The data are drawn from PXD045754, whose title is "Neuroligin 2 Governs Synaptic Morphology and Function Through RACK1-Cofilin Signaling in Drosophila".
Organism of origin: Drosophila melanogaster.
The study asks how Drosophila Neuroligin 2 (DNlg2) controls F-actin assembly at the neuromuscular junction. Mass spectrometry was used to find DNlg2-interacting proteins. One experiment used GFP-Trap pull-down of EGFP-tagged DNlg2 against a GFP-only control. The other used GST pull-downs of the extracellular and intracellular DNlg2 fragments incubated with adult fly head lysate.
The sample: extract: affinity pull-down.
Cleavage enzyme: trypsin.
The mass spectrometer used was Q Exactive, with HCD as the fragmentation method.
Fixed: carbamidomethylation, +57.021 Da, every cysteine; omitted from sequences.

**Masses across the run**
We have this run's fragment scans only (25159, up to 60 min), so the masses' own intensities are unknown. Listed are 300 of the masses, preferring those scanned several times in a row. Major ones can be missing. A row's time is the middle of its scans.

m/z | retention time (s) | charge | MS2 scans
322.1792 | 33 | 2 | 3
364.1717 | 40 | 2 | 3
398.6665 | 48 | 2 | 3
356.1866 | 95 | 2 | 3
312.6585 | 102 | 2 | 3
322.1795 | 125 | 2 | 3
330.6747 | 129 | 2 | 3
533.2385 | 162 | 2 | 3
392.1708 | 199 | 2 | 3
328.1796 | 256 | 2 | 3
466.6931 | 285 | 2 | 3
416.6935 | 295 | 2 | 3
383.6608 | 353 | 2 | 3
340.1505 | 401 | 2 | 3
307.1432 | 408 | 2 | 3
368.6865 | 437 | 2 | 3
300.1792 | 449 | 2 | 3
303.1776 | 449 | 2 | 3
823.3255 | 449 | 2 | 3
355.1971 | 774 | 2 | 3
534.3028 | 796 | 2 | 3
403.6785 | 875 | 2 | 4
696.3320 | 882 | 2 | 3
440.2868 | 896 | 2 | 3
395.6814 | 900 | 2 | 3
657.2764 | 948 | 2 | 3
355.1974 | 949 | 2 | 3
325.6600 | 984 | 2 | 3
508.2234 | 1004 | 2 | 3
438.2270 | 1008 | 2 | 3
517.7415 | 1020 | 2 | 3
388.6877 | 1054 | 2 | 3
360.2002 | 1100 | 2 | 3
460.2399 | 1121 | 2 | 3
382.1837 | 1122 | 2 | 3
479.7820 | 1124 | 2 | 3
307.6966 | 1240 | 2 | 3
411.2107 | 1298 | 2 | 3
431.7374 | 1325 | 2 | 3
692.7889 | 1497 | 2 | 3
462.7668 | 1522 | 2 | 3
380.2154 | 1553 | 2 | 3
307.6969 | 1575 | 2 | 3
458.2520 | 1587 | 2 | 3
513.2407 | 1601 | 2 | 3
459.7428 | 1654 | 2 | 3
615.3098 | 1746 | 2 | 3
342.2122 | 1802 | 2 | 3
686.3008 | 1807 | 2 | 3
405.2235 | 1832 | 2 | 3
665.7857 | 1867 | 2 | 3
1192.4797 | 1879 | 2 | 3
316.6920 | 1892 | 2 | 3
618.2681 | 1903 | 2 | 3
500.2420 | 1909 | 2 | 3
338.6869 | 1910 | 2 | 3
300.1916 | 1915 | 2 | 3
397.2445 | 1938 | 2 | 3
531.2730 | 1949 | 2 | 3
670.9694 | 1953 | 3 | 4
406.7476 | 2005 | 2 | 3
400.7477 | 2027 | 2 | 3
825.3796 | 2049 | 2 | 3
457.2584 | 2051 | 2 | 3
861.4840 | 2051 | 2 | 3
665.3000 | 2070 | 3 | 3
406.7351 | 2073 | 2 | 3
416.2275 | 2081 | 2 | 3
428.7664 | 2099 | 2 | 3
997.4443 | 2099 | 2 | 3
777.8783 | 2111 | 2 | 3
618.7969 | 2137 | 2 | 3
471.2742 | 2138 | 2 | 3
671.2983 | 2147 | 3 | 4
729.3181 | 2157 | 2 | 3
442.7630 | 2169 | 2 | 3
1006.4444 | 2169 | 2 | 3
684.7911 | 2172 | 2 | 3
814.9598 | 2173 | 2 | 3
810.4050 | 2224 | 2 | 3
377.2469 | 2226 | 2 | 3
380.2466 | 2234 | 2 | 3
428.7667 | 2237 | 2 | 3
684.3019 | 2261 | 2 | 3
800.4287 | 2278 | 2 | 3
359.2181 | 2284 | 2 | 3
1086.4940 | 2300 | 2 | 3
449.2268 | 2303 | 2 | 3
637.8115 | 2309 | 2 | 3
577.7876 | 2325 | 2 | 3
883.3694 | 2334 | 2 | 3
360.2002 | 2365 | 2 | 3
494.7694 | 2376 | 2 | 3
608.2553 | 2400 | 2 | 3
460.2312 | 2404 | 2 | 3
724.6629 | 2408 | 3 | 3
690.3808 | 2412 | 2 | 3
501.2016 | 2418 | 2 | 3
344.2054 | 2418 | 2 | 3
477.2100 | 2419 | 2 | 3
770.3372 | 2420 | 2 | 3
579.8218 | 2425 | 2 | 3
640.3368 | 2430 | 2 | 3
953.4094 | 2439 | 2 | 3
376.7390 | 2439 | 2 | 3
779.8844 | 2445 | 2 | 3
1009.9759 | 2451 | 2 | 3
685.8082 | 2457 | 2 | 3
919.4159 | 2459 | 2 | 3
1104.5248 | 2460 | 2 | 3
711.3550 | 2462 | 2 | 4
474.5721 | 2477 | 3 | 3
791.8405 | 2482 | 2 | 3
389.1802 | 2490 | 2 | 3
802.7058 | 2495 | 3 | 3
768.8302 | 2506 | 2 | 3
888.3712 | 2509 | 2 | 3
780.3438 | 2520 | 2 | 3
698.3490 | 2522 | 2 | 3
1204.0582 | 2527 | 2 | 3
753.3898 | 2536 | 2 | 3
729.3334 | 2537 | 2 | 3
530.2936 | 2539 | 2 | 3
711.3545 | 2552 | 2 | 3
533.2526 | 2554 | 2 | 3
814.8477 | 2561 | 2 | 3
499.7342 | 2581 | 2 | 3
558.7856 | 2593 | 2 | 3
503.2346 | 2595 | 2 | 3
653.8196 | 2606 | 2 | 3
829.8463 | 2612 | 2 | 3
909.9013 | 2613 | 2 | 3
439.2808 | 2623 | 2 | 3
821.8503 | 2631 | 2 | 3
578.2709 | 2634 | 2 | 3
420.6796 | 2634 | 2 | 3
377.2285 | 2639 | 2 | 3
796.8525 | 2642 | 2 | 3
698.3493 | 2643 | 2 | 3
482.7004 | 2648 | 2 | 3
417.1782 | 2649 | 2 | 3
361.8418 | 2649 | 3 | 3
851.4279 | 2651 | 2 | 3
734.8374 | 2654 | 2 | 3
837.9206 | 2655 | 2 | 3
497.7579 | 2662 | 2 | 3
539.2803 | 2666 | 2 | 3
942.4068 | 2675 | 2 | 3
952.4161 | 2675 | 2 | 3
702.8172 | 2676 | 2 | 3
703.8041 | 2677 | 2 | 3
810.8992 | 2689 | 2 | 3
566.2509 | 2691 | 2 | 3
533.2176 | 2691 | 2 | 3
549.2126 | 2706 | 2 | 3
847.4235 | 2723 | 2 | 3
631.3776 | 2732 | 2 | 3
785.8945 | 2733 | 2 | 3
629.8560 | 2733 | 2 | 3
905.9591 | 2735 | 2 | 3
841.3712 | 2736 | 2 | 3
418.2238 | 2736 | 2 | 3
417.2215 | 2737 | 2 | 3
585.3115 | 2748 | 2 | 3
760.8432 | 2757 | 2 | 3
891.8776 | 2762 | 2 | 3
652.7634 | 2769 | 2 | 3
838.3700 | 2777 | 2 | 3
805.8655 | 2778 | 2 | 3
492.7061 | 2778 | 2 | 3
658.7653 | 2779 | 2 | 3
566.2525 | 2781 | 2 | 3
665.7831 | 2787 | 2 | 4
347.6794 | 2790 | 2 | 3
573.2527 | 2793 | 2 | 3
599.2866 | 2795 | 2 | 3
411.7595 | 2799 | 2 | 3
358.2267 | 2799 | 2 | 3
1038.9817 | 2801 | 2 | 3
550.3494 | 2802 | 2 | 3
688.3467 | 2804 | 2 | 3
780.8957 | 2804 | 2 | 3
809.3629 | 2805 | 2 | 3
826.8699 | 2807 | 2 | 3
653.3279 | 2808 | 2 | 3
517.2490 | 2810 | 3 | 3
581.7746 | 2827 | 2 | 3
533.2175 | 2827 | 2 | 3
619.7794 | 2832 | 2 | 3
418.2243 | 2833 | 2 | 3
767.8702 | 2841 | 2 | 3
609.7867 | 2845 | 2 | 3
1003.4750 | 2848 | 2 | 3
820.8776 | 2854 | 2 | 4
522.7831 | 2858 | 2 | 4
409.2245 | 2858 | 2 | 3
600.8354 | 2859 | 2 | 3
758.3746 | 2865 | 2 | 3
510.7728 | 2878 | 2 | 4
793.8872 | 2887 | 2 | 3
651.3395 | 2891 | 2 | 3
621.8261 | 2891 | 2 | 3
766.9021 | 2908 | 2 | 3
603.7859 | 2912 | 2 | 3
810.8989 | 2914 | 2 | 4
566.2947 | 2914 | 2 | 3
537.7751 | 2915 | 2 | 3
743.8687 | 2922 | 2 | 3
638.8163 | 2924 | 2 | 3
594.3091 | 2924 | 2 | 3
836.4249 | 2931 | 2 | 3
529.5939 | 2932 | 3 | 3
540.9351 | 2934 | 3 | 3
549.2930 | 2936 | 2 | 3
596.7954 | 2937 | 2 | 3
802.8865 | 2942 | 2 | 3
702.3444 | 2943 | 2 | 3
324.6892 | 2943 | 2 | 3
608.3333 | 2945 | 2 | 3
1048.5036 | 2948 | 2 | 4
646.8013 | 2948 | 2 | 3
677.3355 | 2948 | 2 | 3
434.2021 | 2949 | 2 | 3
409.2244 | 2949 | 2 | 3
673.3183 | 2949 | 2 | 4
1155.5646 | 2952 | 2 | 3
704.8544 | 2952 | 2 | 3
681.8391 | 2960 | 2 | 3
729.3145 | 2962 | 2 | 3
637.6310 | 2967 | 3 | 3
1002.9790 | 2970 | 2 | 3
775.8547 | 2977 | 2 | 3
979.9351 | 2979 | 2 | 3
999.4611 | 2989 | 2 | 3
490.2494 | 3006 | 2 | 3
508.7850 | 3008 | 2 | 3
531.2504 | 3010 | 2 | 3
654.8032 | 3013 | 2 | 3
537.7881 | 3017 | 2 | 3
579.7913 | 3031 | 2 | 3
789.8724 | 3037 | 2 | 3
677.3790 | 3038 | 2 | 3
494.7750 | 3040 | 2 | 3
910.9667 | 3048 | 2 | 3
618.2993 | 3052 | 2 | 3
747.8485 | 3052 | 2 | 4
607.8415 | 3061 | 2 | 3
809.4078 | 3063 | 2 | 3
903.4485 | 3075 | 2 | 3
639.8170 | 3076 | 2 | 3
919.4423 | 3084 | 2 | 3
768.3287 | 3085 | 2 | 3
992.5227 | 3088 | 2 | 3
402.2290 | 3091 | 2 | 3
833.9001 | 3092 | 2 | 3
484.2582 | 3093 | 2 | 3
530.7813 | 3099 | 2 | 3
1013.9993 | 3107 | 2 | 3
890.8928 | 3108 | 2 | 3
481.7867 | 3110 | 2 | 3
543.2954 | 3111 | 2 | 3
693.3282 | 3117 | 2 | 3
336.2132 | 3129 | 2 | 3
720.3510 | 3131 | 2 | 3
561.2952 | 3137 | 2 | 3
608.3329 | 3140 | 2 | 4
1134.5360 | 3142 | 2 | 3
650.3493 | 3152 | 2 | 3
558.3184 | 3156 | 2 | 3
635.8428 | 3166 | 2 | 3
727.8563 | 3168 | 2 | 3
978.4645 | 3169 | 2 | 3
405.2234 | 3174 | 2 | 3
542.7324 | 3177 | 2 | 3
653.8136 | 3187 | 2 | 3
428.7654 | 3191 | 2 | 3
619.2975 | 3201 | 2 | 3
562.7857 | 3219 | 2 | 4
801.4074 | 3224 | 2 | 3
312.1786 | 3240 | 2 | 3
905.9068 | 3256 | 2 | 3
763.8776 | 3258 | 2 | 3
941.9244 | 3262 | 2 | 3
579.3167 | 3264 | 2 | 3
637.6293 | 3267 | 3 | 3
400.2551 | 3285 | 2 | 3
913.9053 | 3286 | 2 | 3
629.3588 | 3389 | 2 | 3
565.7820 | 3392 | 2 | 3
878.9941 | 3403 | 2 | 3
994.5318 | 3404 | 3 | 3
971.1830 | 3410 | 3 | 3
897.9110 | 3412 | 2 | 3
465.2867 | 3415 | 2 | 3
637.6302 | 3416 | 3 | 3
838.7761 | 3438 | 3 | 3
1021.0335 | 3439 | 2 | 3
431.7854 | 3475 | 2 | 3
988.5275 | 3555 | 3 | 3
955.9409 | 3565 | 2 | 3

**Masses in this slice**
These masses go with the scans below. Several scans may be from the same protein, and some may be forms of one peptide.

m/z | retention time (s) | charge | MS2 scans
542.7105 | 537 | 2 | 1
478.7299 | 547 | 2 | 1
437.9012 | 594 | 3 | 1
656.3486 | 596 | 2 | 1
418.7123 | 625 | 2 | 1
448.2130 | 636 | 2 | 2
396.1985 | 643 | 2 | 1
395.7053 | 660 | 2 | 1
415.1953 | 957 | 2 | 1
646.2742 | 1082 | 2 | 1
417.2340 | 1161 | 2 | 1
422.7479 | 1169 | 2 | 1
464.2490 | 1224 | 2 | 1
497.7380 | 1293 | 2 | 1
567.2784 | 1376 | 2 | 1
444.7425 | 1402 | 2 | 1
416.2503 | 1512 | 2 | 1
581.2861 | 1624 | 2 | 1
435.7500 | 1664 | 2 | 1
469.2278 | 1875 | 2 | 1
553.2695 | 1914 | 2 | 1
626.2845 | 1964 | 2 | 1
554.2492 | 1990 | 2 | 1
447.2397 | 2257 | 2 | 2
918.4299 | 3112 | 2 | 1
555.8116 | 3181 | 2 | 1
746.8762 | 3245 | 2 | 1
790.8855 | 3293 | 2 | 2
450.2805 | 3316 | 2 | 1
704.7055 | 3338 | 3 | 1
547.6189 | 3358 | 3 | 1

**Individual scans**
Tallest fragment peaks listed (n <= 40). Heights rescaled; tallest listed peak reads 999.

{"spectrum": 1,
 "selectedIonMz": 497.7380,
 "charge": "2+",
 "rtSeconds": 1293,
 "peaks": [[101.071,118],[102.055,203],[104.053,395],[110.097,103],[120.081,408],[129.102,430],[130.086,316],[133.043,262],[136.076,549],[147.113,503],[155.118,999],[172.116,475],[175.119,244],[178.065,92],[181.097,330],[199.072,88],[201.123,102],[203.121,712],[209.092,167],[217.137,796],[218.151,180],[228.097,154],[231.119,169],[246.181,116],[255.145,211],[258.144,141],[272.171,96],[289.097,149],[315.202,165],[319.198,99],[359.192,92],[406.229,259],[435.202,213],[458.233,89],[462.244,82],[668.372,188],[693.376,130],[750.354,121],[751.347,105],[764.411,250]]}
Candidates, best first:
1) MIESVCQK (90%)
From: TRPL translocation defect protein 14 (Ttd14, Q7K556)
Peak identities: 147.113: y1+ | 435.202: y3+ | 750.354: y6+ | 129.102: y1-H2O+ | 130.086: y1-NH3+ | 258.144: y2-NH3+ | 217.137: a2+ | 101.071: imm(Q) | 102.055: imm(E) | 104.053: imm(M) | 133.043: imm(C(cam))
Another precursor seems to contribute: VMASSISTAK, 2+, precursor 497.76. Ions: 218.151: y2+ | 319.198: y3+ | 406.229: y4+ | 693.376: y7+ | 764.411: y8+

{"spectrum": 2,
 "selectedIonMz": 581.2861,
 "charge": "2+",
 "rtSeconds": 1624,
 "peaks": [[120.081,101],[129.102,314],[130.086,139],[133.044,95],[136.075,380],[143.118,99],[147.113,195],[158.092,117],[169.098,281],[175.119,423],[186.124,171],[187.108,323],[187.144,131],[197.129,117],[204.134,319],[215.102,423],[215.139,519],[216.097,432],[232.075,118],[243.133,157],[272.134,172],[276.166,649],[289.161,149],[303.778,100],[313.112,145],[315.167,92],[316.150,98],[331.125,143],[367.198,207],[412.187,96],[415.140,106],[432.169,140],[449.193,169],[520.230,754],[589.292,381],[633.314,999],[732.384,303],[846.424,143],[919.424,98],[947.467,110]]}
Candidates, best first:
1) VDTNVIACNR (99%)
From: LD24646p (pch2, Q8SX76)
Peak identities: 175.119: y1+ | 289.161: y2+ | 449.193: y3+ | 520.230: y4+ | 633.314: y5+ | 732.384: y6+ | 846.424: y7+ | 947.467: y8+ | 215.102: b2+ | 316.150: b3+ | 158.092: y1-NH3+ | 272.134: y2-NH3+ | 432.169: y3-NH3+ | 412.187: b4-H2O+ | 187.108: a2+ | 216.097: internal TN | 232.075: internal AC | 313.112: internal DTN-H2O | 315.167: internal TNV | 331.125: internal DTN | 133.044: imm(C(cam))

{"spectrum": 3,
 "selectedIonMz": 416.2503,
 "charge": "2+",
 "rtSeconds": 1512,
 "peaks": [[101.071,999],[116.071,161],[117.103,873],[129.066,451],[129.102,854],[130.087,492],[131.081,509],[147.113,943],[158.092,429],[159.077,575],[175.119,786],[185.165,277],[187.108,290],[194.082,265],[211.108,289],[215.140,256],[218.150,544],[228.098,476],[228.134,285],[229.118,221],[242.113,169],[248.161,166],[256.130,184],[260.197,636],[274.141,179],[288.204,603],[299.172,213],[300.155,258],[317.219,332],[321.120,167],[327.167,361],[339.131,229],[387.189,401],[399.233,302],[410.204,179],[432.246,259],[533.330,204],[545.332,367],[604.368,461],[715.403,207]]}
Candidates, best first:
1) VQASSVLK (98%)
From: 6-phosphogluconate dehydrogenase, decarboxylating (Pgd, P41572)
Peak identities: 147.113: y1+ | 260.197: y2+ | 533.330: y5+ | 604.368: y6+ | 228.134: b2+ | 299.172: b3+ | 129.102: y1-H2O+ | 130.087: y1-NH3+ | 215.140: y4-NH3++ | 715.403: y7-NH3+ | 211.108: b2-NH3+ | 256.130: internal SSV-H2O | 274.141: internal SSV | 101.071: imm(Q)

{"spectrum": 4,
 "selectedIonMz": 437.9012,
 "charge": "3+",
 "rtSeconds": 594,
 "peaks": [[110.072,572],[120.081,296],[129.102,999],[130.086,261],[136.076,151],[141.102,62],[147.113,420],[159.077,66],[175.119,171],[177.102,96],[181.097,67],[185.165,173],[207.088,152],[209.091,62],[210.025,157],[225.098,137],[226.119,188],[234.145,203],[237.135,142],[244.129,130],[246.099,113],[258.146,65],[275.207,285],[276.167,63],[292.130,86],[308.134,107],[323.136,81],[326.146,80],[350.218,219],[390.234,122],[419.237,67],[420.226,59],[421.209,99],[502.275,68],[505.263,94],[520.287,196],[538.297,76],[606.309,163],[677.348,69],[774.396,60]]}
Candidates, best first:
1) IVHSTPATDDKK (99%)
From: Transcription factor BTF3 (bic, Q9U9Q7)
Peak identities: 147.113: y1+ | 275.207: y2+ | 390.234: y3+ | 505.263: y4+ | 606.309: y5+ | 677.348: y6+ | 774.396: y7+ | 350.218: b3+ | 538.297: b5+ | 129.102: y1-H2O+ | 130.086: y1-NH3+ | 244.129: y4-H2O++ | 419.237: b4-H2O+ | 520.287: b5-H2O+ | 185.165: a2+ | 207.088: internal HS-H2O | 225.098: internal HS | 237.135: internal VH | 308.134: internal HST-H2O | 326.146: internal HST | 110.072: imm(H)

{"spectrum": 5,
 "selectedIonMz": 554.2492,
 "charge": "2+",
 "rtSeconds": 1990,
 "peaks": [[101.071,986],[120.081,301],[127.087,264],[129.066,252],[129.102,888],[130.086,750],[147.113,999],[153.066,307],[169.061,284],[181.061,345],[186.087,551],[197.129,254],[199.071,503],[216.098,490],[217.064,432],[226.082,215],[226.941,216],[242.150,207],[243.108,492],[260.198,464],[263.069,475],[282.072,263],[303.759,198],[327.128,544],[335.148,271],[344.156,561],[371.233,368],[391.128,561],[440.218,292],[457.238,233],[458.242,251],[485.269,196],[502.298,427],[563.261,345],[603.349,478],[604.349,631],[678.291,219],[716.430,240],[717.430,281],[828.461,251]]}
Candidates, best first:
1) GQMLDVECR (90%)
From: Sodium/potassium-transporting ATPase subunit beta-1 (nrv1, Q24046)
Peak identities: 335.148: y2+ | 563.261: y4+ | 678.291: y5+ | 186.087: b2+ | 169.061: b2-NH3+ | 101.071: imm(Q)
Another precursor seems to contribute: M(ox)DQLTNQLK, 2+, precursor 553.78. Ions: 147.113: y1+ | 260.198: y2+ | 263.069: b2+ | 391.128: b3+ | 502.298: y4+ | 603.349: y5+ | 716.430: y6+

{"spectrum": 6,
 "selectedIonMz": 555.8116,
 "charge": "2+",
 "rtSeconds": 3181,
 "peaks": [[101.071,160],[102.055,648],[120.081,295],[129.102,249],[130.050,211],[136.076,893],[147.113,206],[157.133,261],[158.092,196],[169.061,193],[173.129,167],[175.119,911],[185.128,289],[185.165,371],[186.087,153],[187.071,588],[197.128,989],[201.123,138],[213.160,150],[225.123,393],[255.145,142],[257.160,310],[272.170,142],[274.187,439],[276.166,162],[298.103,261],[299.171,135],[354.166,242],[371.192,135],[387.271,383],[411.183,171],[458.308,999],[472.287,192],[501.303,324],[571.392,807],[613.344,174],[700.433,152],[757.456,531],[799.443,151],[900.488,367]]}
Candidates, best first:
1) (pyro)-QLEGEIAIVR (99%)
From: 2-oxoglutarate dehydrogenase, mitochondrial (Ogdh1, A8JNU6)
Peak identities: 175.119: y1+ | 274.187: y2+ | 387.271: y3+ | 458.308: y4+ | 571.392: y5+ | 700.433: y6+ | 757.456: y7+ | 225.123: b2+ | 354.166: b3+ | 411.183: b4+ | 158.092: y1-NH3+ | 257.160: y2-NH3+ | 197.128: a2+ | 157.133: internal IA-CO | 169.061: internal EG-H2O | 185.128: internal IA | 185.165: internal IV-CO | 187.071: internal EG | 213.160: internal IV | 371.192: internal GEIA | 101.071: imm(Q) | 102.055: imm(E)

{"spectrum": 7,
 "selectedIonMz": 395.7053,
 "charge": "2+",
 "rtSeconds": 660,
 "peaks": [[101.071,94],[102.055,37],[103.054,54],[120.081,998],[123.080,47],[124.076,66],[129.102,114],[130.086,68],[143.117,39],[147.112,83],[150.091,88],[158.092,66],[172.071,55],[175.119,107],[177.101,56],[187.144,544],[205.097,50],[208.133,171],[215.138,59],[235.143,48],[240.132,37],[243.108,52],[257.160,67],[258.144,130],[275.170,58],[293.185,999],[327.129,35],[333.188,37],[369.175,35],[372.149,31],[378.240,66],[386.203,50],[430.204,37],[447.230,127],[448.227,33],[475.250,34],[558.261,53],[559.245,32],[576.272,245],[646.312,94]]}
Candidates, best first:
1) TLENGTR (98%)
From: UTP--glucose-1-phosphate uridylyltransferase (Ugp, Q9VSW2)
Peak identities: 175.119: y1+ | 333.188: y3+ | 447.230: y4+ | 576.272: y5+ | 215.138: b2+ | 158.092: y1-NH3+ | 430.204: y4-NH3+ | 558.261: y5-H2O+ | 559.245: y5-NH3+ | 187.144: a2+ | 102.055: imm(E)

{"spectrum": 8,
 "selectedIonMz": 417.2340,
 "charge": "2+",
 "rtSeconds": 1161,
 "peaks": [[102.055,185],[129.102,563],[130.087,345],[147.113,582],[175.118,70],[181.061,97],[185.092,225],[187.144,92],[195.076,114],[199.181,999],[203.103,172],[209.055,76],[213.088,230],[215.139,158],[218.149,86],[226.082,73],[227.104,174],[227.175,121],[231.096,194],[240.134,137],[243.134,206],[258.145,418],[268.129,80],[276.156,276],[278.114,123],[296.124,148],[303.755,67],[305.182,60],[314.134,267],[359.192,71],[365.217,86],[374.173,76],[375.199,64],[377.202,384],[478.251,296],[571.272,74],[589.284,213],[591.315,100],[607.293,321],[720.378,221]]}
Candidates, best first:
1) LLETTEK (99%)
From: UTP--glucose-1-phosphate uridylyltransferase (Ugp, Q9VSW2)
Peak identities: 147.113: y1+ | 276.156: y2+ | 377.202: y3+ | 478.251: y4+ | 607.293: y5+ | 720.378: y6+ | 227.175: b2+ | 129.102: y1-H2O+ | 130.087: y1-NH3+ | 258.145: y2-H2O+ | 359.192: y3-H2O+ | 589.284: y5-H2O+ | 199.181: a2+ | 185.092: internal TT-H2O | 203.103: internal TT | 213.088: internal ET-H2O | 215.139: internal LE-CO | 231.096: internal ET | 243.134: internal LE | 102.055: imm(E)

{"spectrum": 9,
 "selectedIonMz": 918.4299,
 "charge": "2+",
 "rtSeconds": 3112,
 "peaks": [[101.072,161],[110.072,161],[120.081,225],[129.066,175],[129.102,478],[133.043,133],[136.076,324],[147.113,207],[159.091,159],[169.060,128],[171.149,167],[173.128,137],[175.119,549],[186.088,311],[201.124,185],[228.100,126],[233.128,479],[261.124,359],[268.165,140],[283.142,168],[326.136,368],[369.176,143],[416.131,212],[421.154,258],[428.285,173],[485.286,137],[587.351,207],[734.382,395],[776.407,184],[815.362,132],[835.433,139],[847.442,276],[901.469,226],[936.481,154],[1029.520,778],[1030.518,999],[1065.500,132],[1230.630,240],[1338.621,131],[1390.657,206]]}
Candidates, best first:
1) (pyro)-QVDATSWETTPYEVAR (90%)
From: threonine--tRNA ligase (ThrRS, Q8MRL7)
Peak identities: 175.119: y1+ | 734.382: y6+ | 835.433: y7+ | 936.481: y8+ | 1338.621: y11+ | 326.136: b3+ | 101.072: imm(Q) | 136.076: imm(Y) | 159.091: imm(W)

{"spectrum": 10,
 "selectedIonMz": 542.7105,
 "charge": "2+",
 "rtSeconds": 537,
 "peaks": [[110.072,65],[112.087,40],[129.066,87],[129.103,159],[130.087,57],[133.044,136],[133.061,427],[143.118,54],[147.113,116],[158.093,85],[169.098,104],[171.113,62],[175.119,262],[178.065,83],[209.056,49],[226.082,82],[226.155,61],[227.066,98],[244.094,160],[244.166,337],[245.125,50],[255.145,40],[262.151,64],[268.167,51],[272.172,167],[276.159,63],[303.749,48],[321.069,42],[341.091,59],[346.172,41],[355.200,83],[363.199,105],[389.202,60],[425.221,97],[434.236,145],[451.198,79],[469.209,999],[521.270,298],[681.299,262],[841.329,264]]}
Candidates, best first:
1) DQCCSATSR (99%)
From: CG10912 protein (CG10912, E1UI88)
Peak identities: 175.119: y1+ | 262.151: y2+ | 363.199: y3+ | 434.236: y4+ | 521.270: y5+ | 681.299: y6+ | 841.329: y7+ | 244.094: b2+ | 158.093: y1-NH3+ | 245.125: y2-NH3+ | 346.172: y3-NH3+ | 226.082: b2-H2O+ | 227.066: b2-NH3+ | 112.087: imm(R-NH3) | 133.044: imm(C(cam))

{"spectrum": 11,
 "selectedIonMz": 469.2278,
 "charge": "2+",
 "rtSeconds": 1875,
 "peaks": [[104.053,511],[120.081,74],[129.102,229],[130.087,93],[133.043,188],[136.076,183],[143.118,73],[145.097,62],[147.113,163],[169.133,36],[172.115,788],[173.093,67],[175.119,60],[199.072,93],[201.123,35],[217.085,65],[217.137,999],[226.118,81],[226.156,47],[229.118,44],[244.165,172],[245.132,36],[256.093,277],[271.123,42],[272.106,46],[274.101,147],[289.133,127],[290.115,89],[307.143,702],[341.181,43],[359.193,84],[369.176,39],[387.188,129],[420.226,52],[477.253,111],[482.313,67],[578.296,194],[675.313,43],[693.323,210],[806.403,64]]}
Candidates, best first:
1) MIDTGLCK (99%)
From: Short-chain dehydrogenase/reductase 3 (Ldsdh1, Q8SWZ9)
Peak identities: 147.113: y1+ | 307.143: y2+ | 420.226: y3+ | 477.253: y4+ | 578.296: y5+ | 693.323: y6+ | 806.403: y7+ | 245.132: b2+ | 129.102: y1-H2O+ | 130.087: y1-NH3+ | 289.133: y2-H2O+ | 290.115: y2-NH3+ | 675.313: y6-H2O+ | 217.137: a2+ | 201.123: internal ID-CO | 229.118: internal ID | 256.093: internal DTG-H2O | 274.101: internal DTG | 387.188: internal IDTG | 104.053: imm(M) | 133.043: imm(C(cam))

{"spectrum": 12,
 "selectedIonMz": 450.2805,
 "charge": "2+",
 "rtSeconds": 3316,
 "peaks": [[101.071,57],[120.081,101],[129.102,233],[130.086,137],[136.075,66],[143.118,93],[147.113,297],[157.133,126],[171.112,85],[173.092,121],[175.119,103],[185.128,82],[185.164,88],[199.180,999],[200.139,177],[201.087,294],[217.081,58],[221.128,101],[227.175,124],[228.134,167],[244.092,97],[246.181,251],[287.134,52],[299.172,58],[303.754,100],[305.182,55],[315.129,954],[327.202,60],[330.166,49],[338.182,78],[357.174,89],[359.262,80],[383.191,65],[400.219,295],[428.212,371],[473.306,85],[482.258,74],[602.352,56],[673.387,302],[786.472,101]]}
Candidates, best first:
1) LIAENLVK (99%)
From: GM14349p (anon-WO0153538.36, Q9VAC1)
Peak identities: 147.113: y1+ | 246.181: y2+ | 359.262: y3+ | 473.306: y4+ | 602.352: y5+ | 673.387: y6+ | 786.472: y7+ | 227.175: b2+ | 129.102: y1-H2O+ | 130.086: y1-NH3+ | 199.180: a2+ | 315.129: internal AEN | 327.202: internal NLV | 357.174: internal ENL | 428.212: internal IAEN

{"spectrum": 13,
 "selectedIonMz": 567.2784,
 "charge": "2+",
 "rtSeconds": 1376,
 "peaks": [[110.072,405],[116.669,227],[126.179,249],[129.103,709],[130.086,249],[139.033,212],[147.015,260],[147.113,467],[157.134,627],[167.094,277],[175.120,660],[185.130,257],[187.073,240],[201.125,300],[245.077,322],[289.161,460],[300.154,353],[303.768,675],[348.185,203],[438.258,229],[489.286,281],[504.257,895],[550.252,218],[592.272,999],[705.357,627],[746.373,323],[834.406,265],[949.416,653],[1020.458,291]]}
Candidates, best first:
1) LADEISSENR (90%)
From: Nuclear pore complex protein Nup107 (Nup107, Q9V466)
Peak identities: 175.120: y1+ | 289.161: y2+ | 592.272: y5+ | 705.357: y6+ | 834.406: y7+ | 949.416: y8+ | 1020.458: y9+ | 185.130: b2+ | 300.154: b3+ | 157.134: a2+ | 187.073: internal AD | 201.125: internal IS | 245.077: internal DE

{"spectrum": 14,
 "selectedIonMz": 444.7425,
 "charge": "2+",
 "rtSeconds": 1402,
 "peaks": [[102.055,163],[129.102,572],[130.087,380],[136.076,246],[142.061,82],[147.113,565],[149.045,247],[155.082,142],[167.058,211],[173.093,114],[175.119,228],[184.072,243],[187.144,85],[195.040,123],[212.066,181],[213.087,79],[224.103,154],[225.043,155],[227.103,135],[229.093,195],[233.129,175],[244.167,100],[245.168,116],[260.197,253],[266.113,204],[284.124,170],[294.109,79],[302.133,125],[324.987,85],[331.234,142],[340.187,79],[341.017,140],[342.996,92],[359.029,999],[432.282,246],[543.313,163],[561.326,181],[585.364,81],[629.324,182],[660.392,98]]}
Candidates, best first:
1) NNVETALK (99%)
From: LD24646p (pch2, Q8SX76)
Peak identities: 147.113: y1+ | 260.197: y2+ | 331.234: y3+ | 432.282: y4+ | 561.326: y5+ | 660.392: y6+ | 229.093: b2+ | 129.102: y1-H2O+ | 130.087: y1-NH3+ | 543.313: y5-H2O+ | 212.066: b2-NH3+ | 284.124: internal ETA-H2O | 302.133: internal ETA | 102.055: imm(E)

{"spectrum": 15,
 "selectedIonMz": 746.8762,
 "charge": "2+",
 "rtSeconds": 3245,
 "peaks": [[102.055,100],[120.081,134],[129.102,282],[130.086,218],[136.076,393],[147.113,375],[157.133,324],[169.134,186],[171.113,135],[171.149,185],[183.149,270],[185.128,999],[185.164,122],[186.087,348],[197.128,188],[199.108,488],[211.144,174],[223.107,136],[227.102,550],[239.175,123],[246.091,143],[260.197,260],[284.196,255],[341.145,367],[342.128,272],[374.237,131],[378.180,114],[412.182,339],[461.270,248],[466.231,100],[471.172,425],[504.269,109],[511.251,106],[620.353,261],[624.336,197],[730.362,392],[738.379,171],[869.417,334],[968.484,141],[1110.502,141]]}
Candidates, best first:
1) LPENAVMNYSNLK (99%)
From: UTP--glucose-1-phosphate uridylyltransferase (Ugp, Q9VSW2)
Peak identities: 147.113: y1+ | 260.197: y2+ | 374.237: y3+ | 461.270: y4+ | 738.379: y6+ | 968.484: y8+ | 211.144: b2+ | 624.336: b6+ | 869.417: b8+ | 129.102: y1-H2O+ | 130.086: y1-NH3+ | 183.149: a2+ | 341.145: internal PEN | 412.182: internal PENA | 511.251: internal PENAV | 102.055: imm(E) | 136.076: imm(Y)

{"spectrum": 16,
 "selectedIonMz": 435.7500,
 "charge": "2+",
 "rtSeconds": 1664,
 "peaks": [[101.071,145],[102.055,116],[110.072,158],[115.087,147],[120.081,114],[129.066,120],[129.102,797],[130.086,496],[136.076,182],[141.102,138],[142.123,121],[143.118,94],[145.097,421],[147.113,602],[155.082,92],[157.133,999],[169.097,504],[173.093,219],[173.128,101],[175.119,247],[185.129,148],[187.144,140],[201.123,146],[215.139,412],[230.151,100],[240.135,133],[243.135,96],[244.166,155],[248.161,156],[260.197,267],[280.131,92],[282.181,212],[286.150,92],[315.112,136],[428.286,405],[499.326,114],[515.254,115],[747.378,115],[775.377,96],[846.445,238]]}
Candidates, best first:
1) IEEAPALK (99%)
From: Serine/threonine-protein phosphatase 2B catalytic subunit 2 (Pp2B-14D, Q27889)
Peak identities: 147.113: y1+ | 260.197: y2+ | 428.286: y4+ | 499.326: y5+ | 243.135: b2+ | 129.102: y1-H2O+ | 130.086: y1-NH3+ | 215.139: a2+ | 240.135: internal APA | 282.181: internal PAL | 102.055: imm(E)

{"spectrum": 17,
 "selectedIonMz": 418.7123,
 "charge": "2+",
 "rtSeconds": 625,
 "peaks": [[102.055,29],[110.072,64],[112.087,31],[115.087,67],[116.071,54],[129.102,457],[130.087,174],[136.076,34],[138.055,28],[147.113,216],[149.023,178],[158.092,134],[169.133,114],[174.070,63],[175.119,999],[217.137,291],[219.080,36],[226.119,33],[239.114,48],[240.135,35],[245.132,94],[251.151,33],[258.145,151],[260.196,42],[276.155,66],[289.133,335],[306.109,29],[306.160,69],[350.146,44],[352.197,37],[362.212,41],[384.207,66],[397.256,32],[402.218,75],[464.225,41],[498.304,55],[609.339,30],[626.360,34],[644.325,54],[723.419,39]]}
Candidates, best first:
1) KAM(ox)VDEK (90%)
From: 2-oxoglutarate dehydrogenase, mitochondrial (Ogdh1, A8JNU6)
Peak identities: 147.113: y1+ | 276.155: y2+ | 129.102: y1-H2O+ | 130.087: y1-NH3+ | 258.145: y2-H2O+ | 644.325: y6-CH4SO+ | 102.055: imm(E)

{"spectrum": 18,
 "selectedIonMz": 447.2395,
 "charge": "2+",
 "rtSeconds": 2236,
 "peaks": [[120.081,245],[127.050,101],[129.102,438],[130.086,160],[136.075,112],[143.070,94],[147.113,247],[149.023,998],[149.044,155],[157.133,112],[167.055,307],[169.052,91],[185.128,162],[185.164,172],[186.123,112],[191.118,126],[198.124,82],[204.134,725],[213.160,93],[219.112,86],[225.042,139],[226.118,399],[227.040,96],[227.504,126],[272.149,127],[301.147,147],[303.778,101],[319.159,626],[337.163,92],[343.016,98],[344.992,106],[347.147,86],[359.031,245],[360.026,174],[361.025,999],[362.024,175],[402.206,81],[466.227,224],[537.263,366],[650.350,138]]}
Candidates, best first:
1) GSVIAFDGK (99%)
From: Sodium/potassium-transporting ATPase subunit beta-1 (nrv1, Q24046)
Peak identities: 147.113: y1+ | 204.134: y2+ | 319.159: y3+ | 466.227: y4+ | 537.263: y5+ | 650.350: y6+ | 129.102: y1-H2O+ | 130.086: y1-NH3+ | 186.123: y2-H2O+ | 301.147: y3-H2O+ | 127.050: b2-H2O+ | 226.118: b3-H2O+ | 120.081: imm(F)

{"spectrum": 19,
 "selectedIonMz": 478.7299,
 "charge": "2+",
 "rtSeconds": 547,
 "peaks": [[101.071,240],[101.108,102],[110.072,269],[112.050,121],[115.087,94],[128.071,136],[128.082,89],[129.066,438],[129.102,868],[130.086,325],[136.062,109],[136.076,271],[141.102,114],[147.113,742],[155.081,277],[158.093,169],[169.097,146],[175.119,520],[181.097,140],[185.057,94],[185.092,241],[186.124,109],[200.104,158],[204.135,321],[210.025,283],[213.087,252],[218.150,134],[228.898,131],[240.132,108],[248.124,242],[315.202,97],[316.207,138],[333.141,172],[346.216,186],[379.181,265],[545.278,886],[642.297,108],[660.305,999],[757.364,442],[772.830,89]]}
Candidates, best first:
1) AGAPDGNQAR (99%)
From: Methionine--tRNA ligase, mitochondrial (MetRS-m, Q9VFL5)
Peak identities: 175.119: y1+ | 545.278: y5+ | 660.305: y6+ | 757.364: y7+ | 379.181: y7++ | 129.066: b2+ | 200.104: b3+ | 158.093: y1-NH3+ | 642.297: y6-H2O+ | 101.071: a2+

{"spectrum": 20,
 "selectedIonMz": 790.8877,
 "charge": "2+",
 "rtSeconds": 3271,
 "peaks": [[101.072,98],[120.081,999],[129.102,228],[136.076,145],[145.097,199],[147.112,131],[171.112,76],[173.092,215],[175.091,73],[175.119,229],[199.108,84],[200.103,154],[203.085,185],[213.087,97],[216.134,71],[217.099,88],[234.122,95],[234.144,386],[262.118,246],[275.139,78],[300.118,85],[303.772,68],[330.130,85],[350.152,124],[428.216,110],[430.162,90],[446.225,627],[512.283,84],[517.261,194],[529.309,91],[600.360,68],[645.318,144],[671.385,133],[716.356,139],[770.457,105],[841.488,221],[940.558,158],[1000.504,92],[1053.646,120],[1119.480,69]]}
Candidates, best first:
1) TAFNFGGAVAGAAPDSK (99%)
From: 2-oxoglutarate dehydrogenase, mitochondrial (Ogdh1, A8JNU6)
Peak identities: 147.112: y1+ | 234.144: y2+ | 446.225: y4+ | 517.261: y5+ | 645.318: y7+ | 716.356: y8+ | 1000.504: y12+ | 173.092: b2+ | 129.102: y1-H2O+ | 216.134: y2-H2O+ | 428.216: y4-H2O+ | 145.097: a2+ | 171.112: internal AV | 200.103: internal AGA | 213.087: internal PD | 234.122: internal FN-CO | 262.118: internal FN | 300.118: internal PDS | 120.081: imm(F)

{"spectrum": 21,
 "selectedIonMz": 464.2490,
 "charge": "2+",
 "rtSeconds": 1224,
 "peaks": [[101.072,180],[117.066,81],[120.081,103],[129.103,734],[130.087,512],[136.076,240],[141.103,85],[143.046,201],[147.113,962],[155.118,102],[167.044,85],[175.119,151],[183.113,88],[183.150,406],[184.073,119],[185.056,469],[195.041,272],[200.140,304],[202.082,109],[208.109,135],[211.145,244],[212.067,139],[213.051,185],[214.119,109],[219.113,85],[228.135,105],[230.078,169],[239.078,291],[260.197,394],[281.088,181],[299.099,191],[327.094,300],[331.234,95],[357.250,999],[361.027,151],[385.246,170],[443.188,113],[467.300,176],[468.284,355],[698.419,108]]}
Candidates, best first:
1) DNGGVQPLK (99%)
From: LD24646p (pch2, Q8SX76)
Peak identities: 147.113: y1+ | 260.197: y2+ | 357.250: y3+ | 698.419: y7+ | 230.078: b2+ | 443.188: b5+ | 129.103: y1-H2O+ | 130.087: y1-NH3+ | 467.300: y4-H2O+ | 468.284: y4-NH3+ | 212.067: b2-H2O+ | 213.051: b2-NH3+ | 327.094: b4-NH3+ | 202.082: a2+ | 183.150: internal PL-CO | 200.140: internal VQ-CO | 211.145: internal PL | 214.119: internal GGV | 228.135: internal VQ | 101.072: imm(Q)

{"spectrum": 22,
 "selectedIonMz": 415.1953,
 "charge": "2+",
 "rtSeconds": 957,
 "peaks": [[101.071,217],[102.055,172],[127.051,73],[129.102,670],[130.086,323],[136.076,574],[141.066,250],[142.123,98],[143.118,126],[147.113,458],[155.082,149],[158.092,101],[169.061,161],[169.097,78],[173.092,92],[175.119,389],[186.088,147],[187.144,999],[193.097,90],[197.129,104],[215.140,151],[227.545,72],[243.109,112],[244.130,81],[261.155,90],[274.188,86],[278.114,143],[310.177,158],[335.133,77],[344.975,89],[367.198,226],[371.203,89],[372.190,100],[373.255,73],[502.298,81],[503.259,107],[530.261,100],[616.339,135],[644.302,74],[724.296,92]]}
Candidates, best first:
1) ANNYGYK (99%)
From: Sodium/potassium-transporting ATPase subunit beta-1 (nrv1, Q24046)
Peak identities: 147.113: y1+ | 310.177: y2+ | 367.198: y3+ | 530.261: y4+ | 644.302: y5+ | 186.088: b2+ | 129.102: y1-H2O+ | 130.086: y1-NH3+ | 169.061: b2-NH3+ | 158.092: a2+ | 335.133: internal NYG | 136.076: imm(Y)

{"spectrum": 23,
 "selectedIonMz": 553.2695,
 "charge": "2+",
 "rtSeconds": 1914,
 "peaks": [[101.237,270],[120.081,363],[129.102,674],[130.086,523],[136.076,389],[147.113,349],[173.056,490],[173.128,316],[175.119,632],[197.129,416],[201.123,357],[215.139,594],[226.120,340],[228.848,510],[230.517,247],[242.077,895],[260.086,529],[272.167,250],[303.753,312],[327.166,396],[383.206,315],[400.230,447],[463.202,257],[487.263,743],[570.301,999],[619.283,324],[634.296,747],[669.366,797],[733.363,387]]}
Candidates, best first:
1) N(deam)GSLVM(ox)SPQR (98%)
From: UTP--glucose-1-phosphate uridylyltransferase (Ugp, Q9VSW2)
Peak identities: 175.119: y1+ | 400.230: y3+ | 487.263: y4+ | 634.296: y5+ | 733.363: y6+ | 173.056: b2+ | 260.086: b3+ | 619.283: b6+ | 383.206: y3-NH3+ | 570.301: y5-CH4SO+ | 669.366: y6-CH4SO+ | 242.077: b3-H2O+

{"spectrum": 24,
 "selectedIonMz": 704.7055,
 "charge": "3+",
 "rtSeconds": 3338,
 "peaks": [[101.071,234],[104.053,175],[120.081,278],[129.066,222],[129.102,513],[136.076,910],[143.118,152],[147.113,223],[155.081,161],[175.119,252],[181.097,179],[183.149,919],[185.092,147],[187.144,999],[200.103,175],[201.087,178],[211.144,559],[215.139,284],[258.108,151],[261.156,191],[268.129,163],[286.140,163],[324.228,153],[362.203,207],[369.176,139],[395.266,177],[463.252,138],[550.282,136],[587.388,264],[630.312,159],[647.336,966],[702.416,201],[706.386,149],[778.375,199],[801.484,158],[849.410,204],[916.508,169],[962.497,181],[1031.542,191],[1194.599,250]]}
Candidates, best first:
1) GAAEGLDGLGVPIIAMPSTTNK (99%)
From: GM14349p (anon-WO0153538.36, Q9VAC1)
Peak identities: 147.113: y1+ | 261.156: y2+ | 362.203: y3+ | 463.252: y4+ | 550.282: y5+ | 647.336: y6+ | 778.375: y7+ | 849.410: y8+ | 962.497: y9+ | 129.066: b2+ | 200.103: b3+ | 129.102: y1-H2O+ | 630.312: y6-NH3+ | 101.071: a2+ | 258.108: internal AEG | 286.140: internal GLD | 324.228: internal PII | 395.266: internal PIIA | 104.053: imm(M)
Another precursor seems to contribute: TLYDDVDVVTIR, 2+, precursor 704.87. Ions: 175.119: y1+ | 215.139: b2+ | 587.388: y5+ | 702.416: y6+ | 801.484: y7+ | 916.508: y8+ | 1031.542: y9+ | 1194.599: y10+

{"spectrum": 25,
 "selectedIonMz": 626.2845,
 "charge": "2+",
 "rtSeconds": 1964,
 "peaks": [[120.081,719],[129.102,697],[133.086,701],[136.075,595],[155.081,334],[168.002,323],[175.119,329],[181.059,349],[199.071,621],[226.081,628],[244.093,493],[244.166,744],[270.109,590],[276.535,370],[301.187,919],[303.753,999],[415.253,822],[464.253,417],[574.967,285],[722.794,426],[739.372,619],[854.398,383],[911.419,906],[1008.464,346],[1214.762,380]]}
Candidates, best first:
1) ENPGDGAFYGPK (99%)
From: threonine--tRNA ligase (ThrRS, Q8MRL7)
Peak identities: 244.166: y2+ | 301.187: y3+ | 464.253: y4+ | 739.372: y7+ | 854.398: y8+ | 911.419: y9+ | 1008.464: y10+ | 244.093: b2+ | 129.102: y1-H2O+ | 226.081: b2-H2O+ | 155.081: internal PG | 270.109: internal PGD | 120.081: imm(F) | 136.075: imm(Y)

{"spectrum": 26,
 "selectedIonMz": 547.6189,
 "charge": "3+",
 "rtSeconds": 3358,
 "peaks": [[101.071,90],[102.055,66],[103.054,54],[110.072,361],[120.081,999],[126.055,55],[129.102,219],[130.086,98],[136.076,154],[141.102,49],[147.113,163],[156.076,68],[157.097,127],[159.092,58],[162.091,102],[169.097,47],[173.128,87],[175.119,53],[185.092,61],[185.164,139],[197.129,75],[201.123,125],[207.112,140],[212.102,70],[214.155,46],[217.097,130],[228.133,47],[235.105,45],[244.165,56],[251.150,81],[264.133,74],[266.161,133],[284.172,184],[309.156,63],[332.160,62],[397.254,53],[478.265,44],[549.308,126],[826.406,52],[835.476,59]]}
Candidates, best first:
1) FSSPPPNAAEFVIHK (90%)
From: 2-oxoglutarate dehydrogenase, mitochondrial (Ogdh1, A8JNU6)
Peak identities: 147.113: y1+ | 284.172: y2+ | 397.254: y3+ | 235.105: b2+ | 129.102: y1-H2O+ | 130.086: y1-NH3+ | 266.161: y2-H2O+ | 217.097: b2-H2O+ | 207.112: a2+ | 157.097: internal SP-CO | 185.092: internal SP | 212.102: internal PN | 251.150: internal IH | 309.156: internal PPN | 102.055: imm(E) | 110.072: imm(H) | 120.081: imm(F)

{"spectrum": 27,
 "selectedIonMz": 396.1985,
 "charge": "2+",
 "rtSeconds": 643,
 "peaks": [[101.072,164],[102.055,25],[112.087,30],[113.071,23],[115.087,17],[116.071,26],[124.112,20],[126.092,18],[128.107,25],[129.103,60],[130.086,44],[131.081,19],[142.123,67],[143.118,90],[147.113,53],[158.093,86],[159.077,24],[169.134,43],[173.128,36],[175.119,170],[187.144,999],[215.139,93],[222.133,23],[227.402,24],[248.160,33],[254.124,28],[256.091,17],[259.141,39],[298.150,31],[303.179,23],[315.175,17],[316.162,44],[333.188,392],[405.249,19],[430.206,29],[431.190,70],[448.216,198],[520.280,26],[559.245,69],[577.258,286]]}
Compared with scan 7, the neutral mass is about 0.99 Da heavier. Recurring here: that scan's b2+, y1+ and y3+. Shifted by that mass: scan 7's y4+ to 448.216, y5+ to 577.258.
Candidates, best first:
1) TLEN(deam)GTR (98%)
From: UTP--glucose-1-phosphate uridylyltransferase (Ugp, Q9VSW2)
Peak identities: 175.119: y1+ | 333.188: y3+ | 448.216: y4+ | 577.258: y5+ | 215.139: b2+ | 158.093: y1-NH3+ | 259.141: y2-NH3+ | 315.175: y3-H2O+ | 316.162: y3-NH3+ | 430.206: y4-H2O+ | 431.190: y4-NH3+ | 559.245: y5-H2O+ | 187.144: a2+ | 131.081: internal GT-CO | 159.077: internal GT | 102.055: imm(E) | 112.087: imm(R-NH3)

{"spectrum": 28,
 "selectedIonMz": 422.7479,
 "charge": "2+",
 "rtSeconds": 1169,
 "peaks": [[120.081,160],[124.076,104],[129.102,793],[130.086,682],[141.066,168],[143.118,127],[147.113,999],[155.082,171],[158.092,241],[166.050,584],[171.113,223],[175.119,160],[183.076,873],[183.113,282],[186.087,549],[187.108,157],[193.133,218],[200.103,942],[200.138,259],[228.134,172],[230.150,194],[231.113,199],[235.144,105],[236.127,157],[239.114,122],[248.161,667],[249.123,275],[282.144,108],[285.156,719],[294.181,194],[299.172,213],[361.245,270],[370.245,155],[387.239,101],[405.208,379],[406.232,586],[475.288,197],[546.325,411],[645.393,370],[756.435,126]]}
Candidates, best first:
1) AQVANLTK (99%)
From: 6-phosphogluconate dehydrogenase, decarboxylating (Pgd, P41572)
Peak identities: 147.113: y1+ | 248.161: y2+ | 361.245: y3+ | 475.288: y4+ | 546.325: y5+ | 645.393: y6+ | 200.103: b2+ | 299.172: b3+ | 129.102: y1-H2O+ | 130.086: y1-NH3+ | 230.150: y2-H2O+ | 183.076: b2-NH3+ | 282.144: b3-NH3+ | 143.118: internal VA-CO | 158.092: internal AN-CO | 171.113: internal VA | 186.087: internal AN | 200.138: internal QV-CO | 228.134: internal QV | 285.156: internal VAN

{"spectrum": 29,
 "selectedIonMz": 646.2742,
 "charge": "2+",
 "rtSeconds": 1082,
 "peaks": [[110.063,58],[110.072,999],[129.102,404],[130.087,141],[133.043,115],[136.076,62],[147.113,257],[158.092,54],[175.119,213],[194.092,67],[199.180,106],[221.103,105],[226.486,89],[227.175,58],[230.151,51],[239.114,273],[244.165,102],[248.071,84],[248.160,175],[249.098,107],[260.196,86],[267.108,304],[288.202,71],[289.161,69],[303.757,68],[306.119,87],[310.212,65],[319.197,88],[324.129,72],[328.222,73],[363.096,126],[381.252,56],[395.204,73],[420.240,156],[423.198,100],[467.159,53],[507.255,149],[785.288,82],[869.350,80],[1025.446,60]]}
Candidates, best first:
1) HEGVSCDSCLK (99%)
From: E3 ubiquitin-protein ligase Kcmf1 (Kcmf1, Q95RX5)
Peak identities: 147.113: y1+ | 260.196: y2+ | 507.255: y4+ | 869.350: y7+ | 1025.446: y9+ | 267.108: b2+ | 324.129: b3+ | 423.198: b4+ | 785.288: b7+ | 129.102: y1-H2O+ | 130.087: y1-NH3+ | 249.098: b2-H2O+ | 306.119: b3-H2O+ | 239.114: a2+ | 395.204: a4+ | 248.071: internal SC | 363.096: internal SCD | 110.072: imm(H) | 133.043: imm(C(cam))

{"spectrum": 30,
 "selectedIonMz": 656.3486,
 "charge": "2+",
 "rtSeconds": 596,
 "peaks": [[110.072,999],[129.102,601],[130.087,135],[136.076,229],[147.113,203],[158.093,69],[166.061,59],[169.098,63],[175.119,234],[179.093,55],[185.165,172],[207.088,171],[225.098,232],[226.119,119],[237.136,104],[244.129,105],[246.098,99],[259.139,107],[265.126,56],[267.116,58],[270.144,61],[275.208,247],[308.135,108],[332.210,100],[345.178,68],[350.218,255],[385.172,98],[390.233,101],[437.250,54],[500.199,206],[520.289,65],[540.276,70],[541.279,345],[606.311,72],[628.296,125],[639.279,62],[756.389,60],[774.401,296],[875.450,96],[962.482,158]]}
Same neutral mass as scan 4, in a different charge state and at about the same time. The peaks in common include scan 4's b3+, y1+, y2+, y3+, y5+ and y7+.
Candidates, best first:
1) IVHSTPATDDKK (99%)
From: Transcription factor BTF3 (bic, Q9U9Q7)
Peak identities: 147.113: y1+ | 275.208: y2+ | 390.233: y3+ | 606.311: y5+ | 774.401: y7+ | 875.450: y8+ | 962.482: y9+ | 350.218: b3+ | 437.250: b4+ | 129.102: y1-H2O+ | 130.087: y1-NH3+ | 756.389: y7-H2O+ | 332.210: b3-H2O+ | 520.289: b5-H2O+ | 185.165: a2+ | 169.098: internal PA | 207.088: internal HS-H2O | 225.098: internal HS | 237.136: internal VH | 244.129: internal DK | 270.144: internal TPA | 385.172: internal PATD | 500.199: internal PATDD | 628.296: internal PATDDK | 110.072: imm(H)

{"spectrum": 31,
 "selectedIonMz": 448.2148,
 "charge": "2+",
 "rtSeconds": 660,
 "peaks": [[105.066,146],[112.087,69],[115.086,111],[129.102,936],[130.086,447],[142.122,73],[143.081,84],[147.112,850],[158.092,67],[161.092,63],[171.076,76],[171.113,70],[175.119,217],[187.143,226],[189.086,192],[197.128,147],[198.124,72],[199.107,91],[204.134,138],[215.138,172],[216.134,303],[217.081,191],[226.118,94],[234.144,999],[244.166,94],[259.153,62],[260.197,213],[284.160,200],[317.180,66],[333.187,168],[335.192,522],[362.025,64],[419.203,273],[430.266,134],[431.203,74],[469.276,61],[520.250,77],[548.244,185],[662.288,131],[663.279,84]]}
Candidates, best first:
1) RFDENSK (90%)
From: NADH dehydrogenase [ubiquinone] 1 alpha subcomplex subunit 10, mitochondrial (ND-42, P91929)
Peak identities: 147.112: y1+ | 234.144: y2+ | 419.203: b3+ | 548.244: b4+ | 662.288: b5+ | 129.102: y1-H2O+ | 130.086: y1-NH3+ | 216.134: y2-H2O+ | 520.250: a4+ | 112.087: imm(R-NH3)

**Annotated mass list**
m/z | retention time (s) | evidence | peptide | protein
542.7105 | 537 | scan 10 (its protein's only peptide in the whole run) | DQCCSATSR | CG10912 protein (E1UI88) (rests on one peptide)
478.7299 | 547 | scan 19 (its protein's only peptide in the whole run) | AGAPDGNQAR | MetRS-m (rests on one peptide)
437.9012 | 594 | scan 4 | IVHSTPATDDKK | bic
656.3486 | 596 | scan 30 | IVHSTPATDDKK | bic
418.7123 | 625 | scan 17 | KAM(ox)VDEK | Ogdh1
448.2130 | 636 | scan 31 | RFDENSK | ND-42
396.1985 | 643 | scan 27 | TLEN(deam)GTR | Ugp
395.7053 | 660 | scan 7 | TLENGTR | Ugp
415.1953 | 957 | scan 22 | ANNYGYK | nrv1
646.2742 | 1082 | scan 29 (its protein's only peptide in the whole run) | HEGVSCDSCLK | Kcmf1 (rests on one peptide)
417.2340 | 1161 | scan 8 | LLETTEK | Ugp
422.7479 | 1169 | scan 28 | AQVANLTK | Pgd
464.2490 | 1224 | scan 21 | DNGGVQPLK | pch2
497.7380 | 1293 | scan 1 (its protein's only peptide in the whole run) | MIESVCQK | Ttd14 (rests on one peptide)
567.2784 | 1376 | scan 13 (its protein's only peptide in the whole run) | LADEISSENR | Nup107 (rests on one peptide)
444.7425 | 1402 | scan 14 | NNVETALK | pch2
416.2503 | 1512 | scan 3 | VQASSVLK | Pgd
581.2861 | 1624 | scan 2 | VDTNVIACNR | pch2
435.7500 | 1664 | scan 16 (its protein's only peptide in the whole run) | IEEAPALK | Pp2B-14D (rests on one peptide)
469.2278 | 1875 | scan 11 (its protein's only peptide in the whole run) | MIDTGLCK | Ldsdh1 (rests on one peptide)
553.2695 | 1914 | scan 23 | N(deam)GSLVM(ox)SPQR | Ugp
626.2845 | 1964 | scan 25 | ENPGDGAFYGPK | ThrRS
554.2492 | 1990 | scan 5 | GQMLDVECR | nrv1
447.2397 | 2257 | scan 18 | GSVIAFDGK | nrv1
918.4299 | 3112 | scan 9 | (pyro)-QVDATSWETTPYEVAR | ThrRS
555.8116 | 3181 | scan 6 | (pyro)-QLEGEIAIVR | Ogdh1
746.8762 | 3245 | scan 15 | LPENAVMNYSNLK | Ugp
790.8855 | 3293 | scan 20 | TAFNFGGAVAGAAPDSK | Ogdh1
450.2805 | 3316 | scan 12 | LIAENLVK | GM14349p (Q9VAC1)
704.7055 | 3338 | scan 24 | GAAEGLDGLGVPIIAMPSTTNK | GM14349p (Q9VAC1)
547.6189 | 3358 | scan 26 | FSSPPPNAAEFVIHK | Ogdh1

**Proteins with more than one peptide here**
- Scans 2, 14 and 21: 3 peptides of LD24646p (pch2, Q8SX76). These scans cover residues 28-35, 70-78 and 158-167 of its 421 residues.
- Scans 3 and 28: 2 peptides of 6-phosphogluconate dehydrogenase, decarboxylating (Pgd, P41572). These scans cover residues 296-303 and 309-316 of its 481 residues.
- Scans 5, 18 and 22: 3 peptides of Sodium/potassium-transporting ATPase subunit beta-1 (nrv1, Q24046). These scans cover residues 105-113, 168-174 and 275-283 of its 309 residues.
- Scans 6, 17, 20 and 26: 4 peptides of 2-oxoglutarate dehydrogenase, mitochondrial (Ogdh1, A8JNU6). These scans cover residues 106-122, 612-626, 636-642 and 912-921 of its 1105 residues.
- Scans 7, 8, 15, 23 and 27: 4 peptides of UTP--glucose-1-phosphate uridylyltransferase (Ugp, Q9VSW2). These scans cover residues 42-48, 84-96, 362-368 and 417-426 of its 513 residues.
- Scans 9 and 25: 2 peptides of threonine--tRNA ligase (ThrRS, Q8MRL7). These scans cover residues 118-133 and 558-569 of its 747 residues.
- Scans 12 and 24: 2 peptides of GM14349p (anon-WO0153538.36, Q9VAC1). These scans cover residues 240-247 and 383-404 of its 477 residues.